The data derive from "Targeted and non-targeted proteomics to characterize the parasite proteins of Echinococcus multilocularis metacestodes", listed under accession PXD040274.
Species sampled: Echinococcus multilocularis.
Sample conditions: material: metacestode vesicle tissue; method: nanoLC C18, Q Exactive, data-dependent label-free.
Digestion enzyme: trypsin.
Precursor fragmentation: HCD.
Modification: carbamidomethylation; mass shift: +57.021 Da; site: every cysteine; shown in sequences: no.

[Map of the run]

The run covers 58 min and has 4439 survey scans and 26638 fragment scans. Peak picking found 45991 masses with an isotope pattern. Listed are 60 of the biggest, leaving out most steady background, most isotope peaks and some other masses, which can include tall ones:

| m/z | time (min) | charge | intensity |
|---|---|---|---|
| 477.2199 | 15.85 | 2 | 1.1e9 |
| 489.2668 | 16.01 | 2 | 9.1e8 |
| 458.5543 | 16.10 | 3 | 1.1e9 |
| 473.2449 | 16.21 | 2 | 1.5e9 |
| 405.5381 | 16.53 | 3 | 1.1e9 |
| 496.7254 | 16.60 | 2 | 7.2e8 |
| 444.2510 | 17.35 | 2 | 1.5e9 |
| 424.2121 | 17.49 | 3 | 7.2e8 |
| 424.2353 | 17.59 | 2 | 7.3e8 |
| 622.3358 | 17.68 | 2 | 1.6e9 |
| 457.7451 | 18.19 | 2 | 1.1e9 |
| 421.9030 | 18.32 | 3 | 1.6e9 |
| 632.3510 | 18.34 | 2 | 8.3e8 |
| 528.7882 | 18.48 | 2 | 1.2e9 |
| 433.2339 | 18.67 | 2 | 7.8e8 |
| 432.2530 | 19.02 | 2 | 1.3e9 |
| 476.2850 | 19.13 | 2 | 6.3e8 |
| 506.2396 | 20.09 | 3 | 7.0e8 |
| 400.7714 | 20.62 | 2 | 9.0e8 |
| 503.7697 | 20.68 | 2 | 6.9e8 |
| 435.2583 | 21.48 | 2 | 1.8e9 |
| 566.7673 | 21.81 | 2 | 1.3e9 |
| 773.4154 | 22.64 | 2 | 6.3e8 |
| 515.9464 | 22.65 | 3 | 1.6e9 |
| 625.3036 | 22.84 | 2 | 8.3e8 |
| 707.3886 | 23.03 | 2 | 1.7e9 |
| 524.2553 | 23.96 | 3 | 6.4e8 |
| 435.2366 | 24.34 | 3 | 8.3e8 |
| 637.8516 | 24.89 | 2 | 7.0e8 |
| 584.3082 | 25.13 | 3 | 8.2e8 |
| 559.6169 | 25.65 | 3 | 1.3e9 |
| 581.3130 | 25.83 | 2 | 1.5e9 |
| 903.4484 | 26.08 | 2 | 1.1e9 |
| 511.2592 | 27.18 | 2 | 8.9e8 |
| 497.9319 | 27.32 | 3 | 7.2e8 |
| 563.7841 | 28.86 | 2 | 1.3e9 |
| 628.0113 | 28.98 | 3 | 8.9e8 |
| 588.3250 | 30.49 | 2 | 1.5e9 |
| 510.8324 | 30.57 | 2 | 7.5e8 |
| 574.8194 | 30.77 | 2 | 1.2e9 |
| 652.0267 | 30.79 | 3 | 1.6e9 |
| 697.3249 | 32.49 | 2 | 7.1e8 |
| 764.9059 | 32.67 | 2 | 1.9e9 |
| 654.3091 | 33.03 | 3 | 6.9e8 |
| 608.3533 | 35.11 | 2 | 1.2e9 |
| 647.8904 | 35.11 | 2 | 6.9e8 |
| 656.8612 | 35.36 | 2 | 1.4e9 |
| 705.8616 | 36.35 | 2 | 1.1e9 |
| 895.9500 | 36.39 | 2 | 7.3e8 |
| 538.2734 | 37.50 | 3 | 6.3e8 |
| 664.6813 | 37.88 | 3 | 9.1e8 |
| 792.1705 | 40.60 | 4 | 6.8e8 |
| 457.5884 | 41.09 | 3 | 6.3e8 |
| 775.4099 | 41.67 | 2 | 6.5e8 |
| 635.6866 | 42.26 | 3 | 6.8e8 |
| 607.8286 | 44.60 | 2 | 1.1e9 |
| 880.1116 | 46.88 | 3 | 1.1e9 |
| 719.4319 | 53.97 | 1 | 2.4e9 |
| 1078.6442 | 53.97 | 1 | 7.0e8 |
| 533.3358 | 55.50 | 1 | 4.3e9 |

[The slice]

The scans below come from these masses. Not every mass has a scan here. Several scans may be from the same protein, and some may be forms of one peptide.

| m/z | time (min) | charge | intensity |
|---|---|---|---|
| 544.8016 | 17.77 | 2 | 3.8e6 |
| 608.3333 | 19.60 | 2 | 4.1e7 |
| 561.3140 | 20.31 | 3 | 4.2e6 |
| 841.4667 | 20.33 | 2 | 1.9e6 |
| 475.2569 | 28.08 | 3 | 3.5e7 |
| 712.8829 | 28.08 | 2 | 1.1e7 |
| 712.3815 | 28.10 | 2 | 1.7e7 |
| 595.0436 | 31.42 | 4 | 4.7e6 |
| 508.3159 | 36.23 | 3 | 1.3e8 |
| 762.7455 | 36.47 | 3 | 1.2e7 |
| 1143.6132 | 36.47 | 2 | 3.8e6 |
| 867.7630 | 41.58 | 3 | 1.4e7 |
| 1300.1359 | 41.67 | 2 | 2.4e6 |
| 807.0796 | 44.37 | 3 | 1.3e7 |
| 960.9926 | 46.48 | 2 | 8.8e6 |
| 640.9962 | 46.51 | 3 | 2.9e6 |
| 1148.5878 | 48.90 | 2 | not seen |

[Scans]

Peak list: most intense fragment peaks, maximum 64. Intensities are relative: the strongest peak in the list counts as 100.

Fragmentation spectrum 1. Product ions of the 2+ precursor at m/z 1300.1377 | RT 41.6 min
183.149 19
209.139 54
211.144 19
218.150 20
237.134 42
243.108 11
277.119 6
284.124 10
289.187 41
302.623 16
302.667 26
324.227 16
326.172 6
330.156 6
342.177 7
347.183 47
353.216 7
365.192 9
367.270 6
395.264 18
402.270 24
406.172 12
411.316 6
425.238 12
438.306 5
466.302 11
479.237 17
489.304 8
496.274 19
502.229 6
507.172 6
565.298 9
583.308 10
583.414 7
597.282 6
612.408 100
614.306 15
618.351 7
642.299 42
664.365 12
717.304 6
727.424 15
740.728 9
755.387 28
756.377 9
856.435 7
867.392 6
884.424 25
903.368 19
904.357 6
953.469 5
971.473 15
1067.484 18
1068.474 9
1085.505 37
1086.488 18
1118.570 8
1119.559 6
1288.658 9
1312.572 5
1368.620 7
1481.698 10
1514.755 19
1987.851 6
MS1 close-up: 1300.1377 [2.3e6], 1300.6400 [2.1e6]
Top candidate: HVQNYLESNPEGLFEDDPLLAAK
ID confidence: near certain, 99%
Protein: Dihydrolipoamide acetyltransferase component of pyruvate dehydrogenase complex (A0A068Y5U3)
What each peak is:
183.149: internal PL-CO
209.139: a_2
211.144: internal PL
218.150: y_2
237.134: b_2
243.108: internal QN
277.119: internal FE
284.124: internal PEG
289.187: y_3
324.227: internal PLL
326.172: internal DPL
342.177: internal VQN
347.183: b_3-H2O
365.192: b_3
395.264: internal PLLA
402.270: y_4
406.172: internal QNY
466.302: internal PLLAA
479.237: b_4
507.172: internal FEDD
612.408: y_6
614.306: a_5
642.299: b_5
727.424: y_7
755.387: b_6
856.435: a_7
867.392: b_7-NH3
884.424: b_7
971.473: b_8
1067.484: b_9-H2O
1068.474: b_9-NH3
1085.505: b_9
1118.570: y_10
1288.658: y_12
1368.620: b_12
1481.698: b_13
1514.755: y_14
1987.851: b_17

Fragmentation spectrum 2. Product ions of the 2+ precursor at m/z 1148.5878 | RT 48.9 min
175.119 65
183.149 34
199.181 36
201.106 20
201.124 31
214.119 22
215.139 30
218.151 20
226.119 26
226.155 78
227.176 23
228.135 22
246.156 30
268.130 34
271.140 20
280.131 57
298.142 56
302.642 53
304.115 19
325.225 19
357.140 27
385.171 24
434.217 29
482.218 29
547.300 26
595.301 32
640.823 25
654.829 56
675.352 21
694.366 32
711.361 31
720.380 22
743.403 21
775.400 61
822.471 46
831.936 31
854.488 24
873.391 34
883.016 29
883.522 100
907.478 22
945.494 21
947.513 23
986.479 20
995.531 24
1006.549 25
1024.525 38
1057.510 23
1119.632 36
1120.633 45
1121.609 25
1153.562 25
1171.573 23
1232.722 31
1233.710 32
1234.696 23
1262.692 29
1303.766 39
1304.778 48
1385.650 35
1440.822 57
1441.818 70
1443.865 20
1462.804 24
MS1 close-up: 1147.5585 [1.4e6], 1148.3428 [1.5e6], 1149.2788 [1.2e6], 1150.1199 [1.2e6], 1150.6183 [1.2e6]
Top candidate: LSPSGDFETVTTLTLTLSADAR selected as M+1
ID confidence: likely, 70%
Protein: Dihydrolipoamide acetyltransferase component of pyruvate dehydrogenase complex (A0A068Y5U3), if the peptide is right
What each peak is:
175.119: y_1
201.124: b_2
246.156: y_2
947.513: y_9
1262.692: y_12
1462.804: y_14

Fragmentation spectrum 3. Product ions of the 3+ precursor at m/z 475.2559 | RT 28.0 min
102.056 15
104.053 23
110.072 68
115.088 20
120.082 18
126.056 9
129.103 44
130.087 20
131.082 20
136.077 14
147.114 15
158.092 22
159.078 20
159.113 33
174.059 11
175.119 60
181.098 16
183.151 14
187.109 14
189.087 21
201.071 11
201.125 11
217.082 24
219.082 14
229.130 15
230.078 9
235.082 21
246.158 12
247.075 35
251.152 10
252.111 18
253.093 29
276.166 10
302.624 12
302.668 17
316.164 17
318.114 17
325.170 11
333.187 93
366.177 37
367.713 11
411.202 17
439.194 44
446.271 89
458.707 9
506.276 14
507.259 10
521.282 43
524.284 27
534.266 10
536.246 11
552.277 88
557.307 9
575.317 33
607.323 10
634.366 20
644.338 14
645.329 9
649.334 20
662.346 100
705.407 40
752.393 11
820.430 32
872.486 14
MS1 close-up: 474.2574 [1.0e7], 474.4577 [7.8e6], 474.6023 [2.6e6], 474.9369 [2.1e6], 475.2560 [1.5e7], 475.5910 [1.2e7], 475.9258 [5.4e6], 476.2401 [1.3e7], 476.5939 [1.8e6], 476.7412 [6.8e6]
Top candidate: SVDHLPISEISAR
ID confidence: near certain, 99%
Protein: Dihydrolipoamide acetyltransferase component of pyruvate dehydrogenase complex (A0A068Y5U3)
What each peak is:
102.056: E immonium
110.072: H immonium
131.082: internal SA-CO
158.092: y_1-NH3
159.078: internal SA
159.113: a_2
175.119: y_1
187.109: b_2
189.087: internal SE-CO
201.125: internal IS
217.082: internal SE
229.130: y_2-NH3
246.158: y_2
251.152: internal HL
253.093: internal DH
316.164: y_3-NH3
325.170: b_6 2+
333.187: y_3
366.177: internal DHL
411.202: a_4
439.194: b_4
446.271: y_4
524.284: a_5
534.266: b_5-H2O
552.277: b_5
557.307: y_5-H2O
575.317: y_5
644.338: y_6-H2O
645.329: y_6-NH3
649.334: b_6
662.346: y_6
872.486: y_8

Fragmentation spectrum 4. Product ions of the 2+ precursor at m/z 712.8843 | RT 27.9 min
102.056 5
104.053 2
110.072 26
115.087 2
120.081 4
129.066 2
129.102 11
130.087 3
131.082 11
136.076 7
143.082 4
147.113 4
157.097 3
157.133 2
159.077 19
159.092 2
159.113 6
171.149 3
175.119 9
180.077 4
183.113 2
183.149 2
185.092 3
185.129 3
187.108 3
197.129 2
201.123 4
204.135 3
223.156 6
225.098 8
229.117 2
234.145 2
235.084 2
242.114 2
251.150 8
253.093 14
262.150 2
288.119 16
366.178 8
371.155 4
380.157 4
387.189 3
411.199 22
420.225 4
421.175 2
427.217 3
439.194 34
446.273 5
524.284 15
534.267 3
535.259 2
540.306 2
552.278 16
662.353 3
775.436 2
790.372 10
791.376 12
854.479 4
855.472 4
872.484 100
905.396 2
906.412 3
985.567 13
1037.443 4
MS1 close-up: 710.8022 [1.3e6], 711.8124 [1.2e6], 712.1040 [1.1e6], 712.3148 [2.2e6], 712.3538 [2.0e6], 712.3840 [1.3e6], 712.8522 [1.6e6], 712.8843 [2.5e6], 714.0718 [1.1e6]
Top candidate: SVDHLPISEISAR selected as M+1
ID confidence: near certain, 99%
Protein: Dihydrolipoamide acetyltransferase component of pyruvate dehydrogenase complex (A0A068Y5U3)
What each peak is:
102.056: E immonium
110.072: H immonium
131.082: internal SA-CO
159.077: internal SA
159.113: a_2
175.119: y_1
183.113: internal IS-H2O
187.108: b_2
201.123: internal IS
223.156: internal HL-CO
225.098: internal DH-CO
251.150: internal HL
253.093: internal DH
366.178: internal DHL
411.199: a_4
427.217: internal PISE
439.194: b_4
446.273: y_4
524.284: a_5
534.267: b_5-H2O
540.306: internal PISEI
552.278: b_5
662.353: y_6
775.436: y_7
854.479: y_8-H2O
872.484: y_8
985.567: y_9

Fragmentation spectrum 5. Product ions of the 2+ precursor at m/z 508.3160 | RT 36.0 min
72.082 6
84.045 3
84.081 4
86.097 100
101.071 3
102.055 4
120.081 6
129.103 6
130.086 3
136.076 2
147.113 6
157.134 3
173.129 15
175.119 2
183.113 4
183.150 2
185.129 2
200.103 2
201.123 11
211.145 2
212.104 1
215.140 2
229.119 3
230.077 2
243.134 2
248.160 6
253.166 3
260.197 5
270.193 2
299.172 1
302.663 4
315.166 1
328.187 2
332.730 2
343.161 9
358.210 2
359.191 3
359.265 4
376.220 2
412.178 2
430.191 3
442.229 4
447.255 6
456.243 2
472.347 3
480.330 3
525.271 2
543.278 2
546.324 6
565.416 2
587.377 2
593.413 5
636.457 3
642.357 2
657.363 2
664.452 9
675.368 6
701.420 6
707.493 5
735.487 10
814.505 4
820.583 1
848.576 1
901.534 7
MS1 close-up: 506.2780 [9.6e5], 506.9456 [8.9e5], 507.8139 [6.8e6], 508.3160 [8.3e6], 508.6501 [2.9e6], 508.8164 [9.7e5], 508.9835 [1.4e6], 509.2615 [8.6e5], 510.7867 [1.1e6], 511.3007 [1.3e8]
Top candidate: ISINDLVLK selected as M+1
ID confidence: near certain, 99%
Protein: Dihydrolipoamide acetyltransferase component of pyruvate dehydrogenase complex (A0A068Y5U3)
What each peak is:
72.082: V immonium
84.081: K-NH3 immonium
86.097: L/I immonium
129.103: y_1-H2O
130.086: y_1-NH3
147.113: y_1
173.129: a_2
183.113: b_2-H2O
201.123: b_2
229.119: internal DL
230.077: internal ND
260.197: y_2
315.166: internal SIN
328.187: internal DLV
343.161: internal IND
359.265: y_3
430.191: internal SIND
442.229: internal NDLV
456.243: internal INDL
472.347: y_4
525.271: b_5-H2O
543.278: b_5
587.377: y_5
701.420: y_6
814.505: y_7
901.534: y_8

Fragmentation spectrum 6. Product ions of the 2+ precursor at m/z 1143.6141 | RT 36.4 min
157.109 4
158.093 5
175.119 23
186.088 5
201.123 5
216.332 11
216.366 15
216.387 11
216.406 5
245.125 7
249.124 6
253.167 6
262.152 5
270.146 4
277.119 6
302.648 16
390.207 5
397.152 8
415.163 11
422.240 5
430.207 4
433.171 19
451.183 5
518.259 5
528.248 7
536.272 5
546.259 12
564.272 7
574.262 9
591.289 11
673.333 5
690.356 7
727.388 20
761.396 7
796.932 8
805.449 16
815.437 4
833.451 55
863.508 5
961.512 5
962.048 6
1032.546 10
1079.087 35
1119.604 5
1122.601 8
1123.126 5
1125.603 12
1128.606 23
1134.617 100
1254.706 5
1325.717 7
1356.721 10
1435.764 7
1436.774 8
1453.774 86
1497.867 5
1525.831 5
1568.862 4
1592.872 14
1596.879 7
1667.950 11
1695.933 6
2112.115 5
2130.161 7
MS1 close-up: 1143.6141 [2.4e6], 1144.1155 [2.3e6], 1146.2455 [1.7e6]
Top candidate: EFSSIIRPPQVASLAVGSGQSR
ID confidence: near certain, 99%
Protein: Dihydrolipoamide acetyltransferase component of pyruvate dehydrogenase complex (A0A068Y5U3)
What each peak is:
157.109: y_1-H2O
158.093: y_1-NH3
175.119: y_1
186.088: internal GQ
201.123: internal SI
245.125: y_2-NH3
249.124: a_2
262.152: y_2
277.119: b_2
390.207: y_3
422.240: internal PPQV
430.207: y_4-NH3
433.171: b_4-H2O
451.183: b_4
536.272: a_5
546.259: b_5-H2O
564.272: b_5
574.262: y_6-NH3
591.289: y_6
673.333: y_7-NH3
690.356: y_7
727.388: y_15 2+
761.396: y_8
796.932: y_16-NH3 2+
805.449: y_16 2+
815.437: b_7-H2O
833.451: b_7
961.512: y_10
962.048: y_19 2+
1032.546: y_11
1079.087: y_21 2+
1134.617: precursor-H2O 2+
1254.706: b_11
1325.717: b_12
1356.721: y_14
1435.764: y_15-H2O
1436.774: y_15-NH3
1453.774: y_15
1525.831: b_14
1592.872: y_16-NH3
1596.879: b_15
1667.950: a_16
1695.933: b_16
2112.115: b_21

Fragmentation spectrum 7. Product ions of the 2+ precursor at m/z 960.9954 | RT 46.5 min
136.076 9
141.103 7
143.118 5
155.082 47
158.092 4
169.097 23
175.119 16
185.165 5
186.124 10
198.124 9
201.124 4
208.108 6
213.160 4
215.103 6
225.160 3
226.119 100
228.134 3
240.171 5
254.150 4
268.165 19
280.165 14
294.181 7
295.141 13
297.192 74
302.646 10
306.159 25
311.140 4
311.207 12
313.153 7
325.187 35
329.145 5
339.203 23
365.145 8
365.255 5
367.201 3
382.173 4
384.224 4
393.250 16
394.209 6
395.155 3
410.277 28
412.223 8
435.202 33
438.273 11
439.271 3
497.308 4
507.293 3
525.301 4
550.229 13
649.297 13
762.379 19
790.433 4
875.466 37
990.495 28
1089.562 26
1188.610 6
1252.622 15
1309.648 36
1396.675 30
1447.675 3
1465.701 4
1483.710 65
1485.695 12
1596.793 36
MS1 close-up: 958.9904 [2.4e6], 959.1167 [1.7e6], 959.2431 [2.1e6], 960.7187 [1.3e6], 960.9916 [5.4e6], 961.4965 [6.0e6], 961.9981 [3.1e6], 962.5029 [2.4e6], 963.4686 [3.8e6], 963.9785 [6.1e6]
Top candidate: GPAVLSSGYVDILVDEMR
ID confidence: near certain, 99%
Protein: Dihydrolipoamide acetyltransferase component of pyruvate dehydrogenase complex (A0A068Y5U3)
What each peak is:
136.076: Y immonium
141.103: internal PA-CO
155.082: b_2
158.092: y_1-NH3
169.097: internal PA
175.119: y_1
185.165: internal VL-CO
198.124: a_3
201.124: internal LS
208.108: b_3-H2O
213.160: internal VL
215.103: internal VD
226.119: b_3
268.165: internal PAV
297.192: a_4
306.159: y_2
325.187: b_4
395.155: internal SSGY
410.277: a_5
435.202: y_3
438.273: b_5
497.308: a_6
507.293: b_6-H2O
525.301: b_6
550.229: y_4
649.297: y_5
762.379: y_6
875.466: y_7
990.495: y_8
1089.562: y_9
1252.622: y_10
1309.648: y_11
1396.675: y_12
1465.701: y_13-H2O
1483.710: y_13
1596.793: y_14

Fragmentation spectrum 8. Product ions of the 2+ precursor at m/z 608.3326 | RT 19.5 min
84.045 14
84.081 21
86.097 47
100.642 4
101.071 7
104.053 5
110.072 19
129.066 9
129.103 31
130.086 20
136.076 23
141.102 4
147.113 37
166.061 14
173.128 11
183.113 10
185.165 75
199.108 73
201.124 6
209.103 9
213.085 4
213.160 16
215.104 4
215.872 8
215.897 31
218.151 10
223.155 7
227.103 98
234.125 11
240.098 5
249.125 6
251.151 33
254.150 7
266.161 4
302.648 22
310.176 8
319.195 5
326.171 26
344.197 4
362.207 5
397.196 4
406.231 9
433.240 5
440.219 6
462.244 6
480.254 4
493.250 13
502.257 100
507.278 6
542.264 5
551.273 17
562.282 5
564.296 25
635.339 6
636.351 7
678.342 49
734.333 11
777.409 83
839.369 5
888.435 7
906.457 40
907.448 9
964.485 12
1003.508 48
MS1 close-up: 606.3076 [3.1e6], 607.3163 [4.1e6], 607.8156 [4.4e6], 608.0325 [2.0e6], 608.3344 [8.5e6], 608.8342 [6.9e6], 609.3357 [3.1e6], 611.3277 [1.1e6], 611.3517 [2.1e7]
Top candidate: LVPEVNGTSTAK
ID confidence: near certain, 99%
Protein: Dihydrolipoamide acetyltransferase component of pyruvate dehydrogenase complex (A0A068Y5U3)
What each peak is:
84.045: E-H2O immonium
84.081: K-NH3 immonium
86.097: L/I immonium
129.103: y_1-H2O
130.086: y_1-NH3
147.113: y_1
185.165: a_2
199.108: internal PE-CO
201.124: y_2-NH3
213.160: b_2
218.151: y_2
227.103: internal PE
319.195: y_3
326.171: internal VPE
406.231: y_4
493.250: y_10-H2O 2+
502.257: y_10 2+
507.278: y_5
564.296: y_6
635.339: b_6-NH3
678.342: y_7
777.409: y_8
906.457: y_9
1003.508: y_10

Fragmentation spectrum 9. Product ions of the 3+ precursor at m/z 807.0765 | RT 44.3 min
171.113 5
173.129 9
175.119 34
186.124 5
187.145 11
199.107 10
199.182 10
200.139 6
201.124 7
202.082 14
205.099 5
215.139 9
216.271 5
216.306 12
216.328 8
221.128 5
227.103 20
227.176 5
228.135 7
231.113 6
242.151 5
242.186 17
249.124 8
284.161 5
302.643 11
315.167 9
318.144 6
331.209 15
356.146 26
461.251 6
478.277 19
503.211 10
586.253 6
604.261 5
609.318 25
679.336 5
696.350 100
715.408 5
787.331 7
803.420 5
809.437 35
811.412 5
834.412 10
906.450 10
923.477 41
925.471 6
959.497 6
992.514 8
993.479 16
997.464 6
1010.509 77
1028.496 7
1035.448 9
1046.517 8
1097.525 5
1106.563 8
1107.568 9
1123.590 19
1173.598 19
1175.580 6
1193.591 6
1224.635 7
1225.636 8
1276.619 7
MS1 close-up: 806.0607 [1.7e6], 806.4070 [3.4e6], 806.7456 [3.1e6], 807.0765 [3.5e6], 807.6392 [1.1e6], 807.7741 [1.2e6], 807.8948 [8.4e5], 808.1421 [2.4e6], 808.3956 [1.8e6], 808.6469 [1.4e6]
Top candidate: LKPEEFTGGSFTLSNLSMFGVR selected as M+2
ID confidence: near certain, 99%
Protein: Dihydrolipoamide acetyltransferase component of pyruvate dehydrogenase complex (A0A068Y5U3)
What each peak is:
173.129: internal LS-CO
175.119: y_1
187.145: internal TL-CO
199.107: internal PE-CO
200.139: internal NL-CO
201.124: internal LS
202.082: internal SN
205.099: internal FG
215.139: internal TL
221.128: internal FT-CO
227.103: internal PE
228.135: internal NL
231.113: internal FT-H2O
242.186: b_2
249.124: internal FT
315.167: internal LSN
331.209: y_3
356.146: internal PEE
461.251: y_4-NH3
478.277: y_4
503.211: internal PEEF
604.261: internal PEEFT
609.318: y_5
696.350: y_6
809.437: y_7
906.450: y_8-NH3
923.477: y_8
993.479: y_9-NH3
1010.509: y_9
1028.496: b_10-H2O
1046.517: b_10
1106.563: y_10-NH3
1107.568: y_10-NH3 M+1
1123.590: y_10
1175.580: b_11-H2O
1193.591: b_11
1224.635: y_11
1225.636: y_11 M+1
1276.619: b_12-H2O

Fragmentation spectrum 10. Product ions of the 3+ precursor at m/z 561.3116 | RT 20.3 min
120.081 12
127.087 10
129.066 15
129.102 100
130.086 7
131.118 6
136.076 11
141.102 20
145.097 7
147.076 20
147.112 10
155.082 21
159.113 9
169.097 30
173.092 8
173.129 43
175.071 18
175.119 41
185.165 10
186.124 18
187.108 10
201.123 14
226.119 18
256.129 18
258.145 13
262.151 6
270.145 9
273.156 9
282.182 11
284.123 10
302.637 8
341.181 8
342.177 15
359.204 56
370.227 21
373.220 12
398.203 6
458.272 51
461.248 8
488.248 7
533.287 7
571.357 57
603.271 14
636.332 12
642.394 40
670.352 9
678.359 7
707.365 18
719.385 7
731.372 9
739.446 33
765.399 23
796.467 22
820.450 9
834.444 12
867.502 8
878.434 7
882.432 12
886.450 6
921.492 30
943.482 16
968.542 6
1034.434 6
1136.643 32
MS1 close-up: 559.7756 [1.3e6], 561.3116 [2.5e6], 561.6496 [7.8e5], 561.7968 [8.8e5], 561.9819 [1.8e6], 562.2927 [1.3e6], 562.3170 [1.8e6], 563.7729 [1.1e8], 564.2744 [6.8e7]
Top candidate: SSVSGKPATAGPAIVPSR
ID confidence: near certain, 99%
Protein: Dihydrolipoamide acetyltransferase component of pyruvate dehydrogenase complex (A0A068Y5U3)
What each peak is:
127.087: internal GP-CO
129.066: internal AG
141.102: internal PA-CO
145.097: internal AT-CO
147.076: a_2
155.082: internal GP
159.113: internal SV-CO
169.097: internal PA
173.092: internal AT
175.071: b_2
175.119: y_1
186.124: internal GK
187.108: internal SV
226.119: internal AGP
256.129: b_3-H2O
262.151: y_2
270.145: internal PAT
273.156: internal SGK
282.182: internal PAI
341.181: internal PATA
342.177: y_3-NH3
359.204: y_3
370.227: y_7 2+
398.203: internal PATAG
458.272: y_4
571.357: y_5
642.394: y_6
739.446: y_7
796.467: y_8
867.502: y_9
943.482: b_11
1136.643: y_12

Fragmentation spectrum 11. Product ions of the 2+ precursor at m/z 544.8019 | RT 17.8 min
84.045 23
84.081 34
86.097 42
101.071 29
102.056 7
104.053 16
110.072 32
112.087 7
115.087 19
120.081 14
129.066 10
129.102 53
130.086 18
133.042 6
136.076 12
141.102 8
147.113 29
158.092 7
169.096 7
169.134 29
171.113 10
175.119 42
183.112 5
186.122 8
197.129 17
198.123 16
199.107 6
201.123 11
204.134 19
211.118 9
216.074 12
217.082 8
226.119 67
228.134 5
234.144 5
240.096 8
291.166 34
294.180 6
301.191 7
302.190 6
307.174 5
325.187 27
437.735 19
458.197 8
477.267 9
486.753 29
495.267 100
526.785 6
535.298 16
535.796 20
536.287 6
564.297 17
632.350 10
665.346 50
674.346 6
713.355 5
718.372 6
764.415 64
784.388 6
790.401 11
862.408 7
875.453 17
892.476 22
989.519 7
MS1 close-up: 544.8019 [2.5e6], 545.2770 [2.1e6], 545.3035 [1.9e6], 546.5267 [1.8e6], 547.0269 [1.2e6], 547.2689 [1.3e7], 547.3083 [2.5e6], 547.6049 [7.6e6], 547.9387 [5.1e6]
Top candidate: VPQVTSSVSGK
ID confidence: near certain, 99%
Protein: Dihydrolipoamide acetyltransferase component of pyruvate dehydrogenase complex (A0A068Y5U3)
What each peak is:
84.045: Q-NH3 immonium
84.081: K-NH3 immonium
101.071: Q immonium
129.102: y_1-H2O
130.086: y_1-NH3
147.113: y_1
169.134: a_2
183.112: internal VT-H2O
186.122: y_2-H2O
197.129: b_2
198.123: internal PQ-CO
201.123: internal VT
204.134: y_2
226.119: internal PQ
228.134: internal QV
291.166: y_3
307.174: b_3-H2O
325.187: b_3
437.735: y_9-H2O 2+
477.267: y_5
486.753: y_10-NH3 2+
495.267: y_10 2+
535.796: precursor-H2O 2+
536.287: precursor-NH3 2+
564.297: y_6
665.346: y_7
764.415: y_8
875.453: y_9-NH3
892.476: y_9
989.519: y_10

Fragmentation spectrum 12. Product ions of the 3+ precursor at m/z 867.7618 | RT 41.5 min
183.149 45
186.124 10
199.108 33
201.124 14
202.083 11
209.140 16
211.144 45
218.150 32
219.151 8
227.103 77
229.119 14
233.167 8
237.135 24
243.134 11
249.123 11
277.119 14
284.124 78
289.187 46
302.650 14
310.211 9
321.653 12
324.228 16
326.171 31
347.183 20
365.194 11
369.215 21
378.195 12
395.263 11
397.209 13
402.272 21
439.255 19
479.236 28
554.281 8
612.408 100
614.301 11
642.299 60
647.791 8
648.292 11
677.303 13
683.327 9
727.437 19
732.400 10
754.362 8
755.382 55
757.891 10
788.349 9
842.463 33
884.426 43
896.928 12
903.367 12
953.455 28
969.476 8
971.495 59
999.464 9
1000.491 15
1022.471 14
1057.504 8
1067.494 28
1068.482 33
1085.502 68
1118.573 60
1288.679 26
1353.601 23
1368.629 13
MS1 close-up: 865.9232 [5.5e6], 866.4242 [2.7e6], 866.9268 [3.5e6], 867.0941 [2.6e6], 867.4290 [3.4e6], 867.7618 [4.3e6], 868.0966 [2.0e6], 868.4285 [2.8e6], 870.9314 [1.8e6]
Top candidate: HVQNYLESNPEGLFEDDPLLAAK selected as M+2
ID confidence: near certain, 99%
Protein: Dihydrolipoamide acetyltransferase component of pyruvate dehydrogenase complex (A0A068Y5U3)
What each peak is:
183.149: internal PL-CO
199.108: internal PE-CO
201.124: y_2-NH3
202.083: internal SN
209.140: a_2
211.144: internal PL
218.150: y_2
227.103: internal PE
237.135: b_2
243.134: internal LE
249.123: internal FE-CO
277.119: internal FE
284.124: internal PEG
289.187: y_3
321.653: b_5 2+
324.228: internal PLL
326.171: internal DPL
347.183: b_3-H2O
365.194: b_3
378.195: b_6 2+
395.263: internal PLLA
397.209: internal PEGL
402.272: y_4
439.255: internal DPLL
479.236: b_4
612.408: y_6
614.301: a_5
642.299: b_5
647.791: b_11-NH3 2+
648.292: b_11-NH3 2+ M+1
727.437: y_7
755.382: b_6
757.891: y_14 2+
842.463: y_8
884.426: b_7
953.455: b_8-H2O
1057.504: a_9
1067.494: b_9-H2O
1068.482: b_9-NH3
1085.502: b_9
1118.573: y_10
1288.679: y_12
1368.629: b_12

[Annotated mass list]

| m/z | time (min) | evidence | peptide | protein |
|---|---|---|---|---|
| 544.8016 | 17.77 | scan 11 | VPQVTSSVSGK | Dihydrolipoamide acetyltransferase component of pyruvate dehydrogenase complex (A0A068Y5U3) |
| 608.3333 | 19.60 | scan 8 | LVPEVNGTSTAK | Dihydrolipoamide acetyltransferase component of pyruvate dehydrogenase complex (A0A068Y5U3) |
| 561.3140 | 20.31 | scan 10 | SSVSGKPATAGPAIVPSR | Dihydrolipoamide acetyltransferase component of pyruvate dehydrogenase complex (A0A068Y5U3) |
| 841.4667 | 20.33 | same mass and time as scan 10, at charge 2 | SSVSGKPATAGPAIVPSR | Dihydrolipoamide acetyltransferase component of pyruvate dehydrogenase complex (A0A068Y5U3) |
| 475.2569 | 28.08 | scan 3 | SVDHLPISEISAR | Dihydrolipoamide acetyltransferase component of pyruvate dehydrogenase complex (A0A068Y5U3) |
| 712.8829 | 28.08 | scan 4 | SVDHLPISEISAR selected as M+1 | Dihydrolipoamide acetyltransferase component of pyruvate dehydrogenase complex (A0A068Y5U3) |
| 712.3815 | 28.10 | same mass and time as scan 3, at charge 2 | SVDHLPISEISAR | Dihydrolipoamide acetyltransferase component of pyruvate dehydrogenase complex (A0A068Y5U3) |
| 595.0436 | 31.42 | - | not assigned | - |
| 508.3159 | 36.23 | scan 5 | ISINDLVLK selected as M+1 | Dihydrolipoamide acetyltransferase component of pyruvate dehydrogenase complex (A0A068Y5U3) |
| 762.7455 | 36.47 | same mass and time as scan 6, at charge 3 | EFSSIIRPPQVASLAVGSGQSR | Dihydrolipoamide acetyltransferase component of pyruvate dehydrogenase complex (A0A068Y5U3) |
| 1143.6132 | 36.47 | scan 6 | EFSSIIRPPQVASLAVGSGQSR | Dihydrolipoamide acetyltransferase component of pyruvate dehydrogenase complex (A0A068Y5U3) |
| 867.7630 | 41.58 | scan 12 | HVQNYLESNPEGLFEDDPLLAAK selected as M+2 | Dihydrolipoamide acetyltransferase component of pyruvate dehydrogenase complex (A0A068Y5U3) |
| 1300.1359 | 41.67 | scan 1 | HVQNYLESNPEGLFEDDPLLAAK | Dihydrolipoamide acetyltransferase component of pyruvate dehydrogenase complex (A0A068Y5U3) |
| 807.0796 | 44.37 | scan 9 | LKPEEFTGGSFTLSNLSMFGVR selected as M+2 | Dihydrolipoamide acetyltransferase component of pyruvate dehydrogenase complex (A0A068Y5U3) |
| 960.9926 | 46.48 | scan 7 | GPAVLSSGYVDILVDEMR | Dihydrolipoamide acetyltransferase component of pyruvate dehydrogenase complex (A0A068Y5U3) |
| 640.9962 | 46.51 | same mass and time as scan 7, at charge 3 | GPAVLSSGYVDILVDEMR | Dihydrolipoamide acetyltransferase component of pyruvate dehydrogenase complex (A0A068Y5U3) |
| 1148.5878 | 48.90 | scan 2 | LSPSGDFETVTTLTLTLSADAR selected as M+1 (uncertain) | Dihydrolipoamide acetyltransferase component of pyruvate dehydrogenase complex (A0A068Y5U3), if the peptide is right |

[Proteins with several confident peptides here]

- Scans 1, 3, 4, 5, 6, 7, 8, 9, 10, 11 and 12: 9 peptides of Dihydrolipoamide acetyltransferase component of pyruvate dehydrogenase complex (A0A068Y5U3). These scans cover residues 222-262, 307-315, 323-334, 363-375, 388-431 and 468-490 of its 501 residues. Scan 2 may belong here too.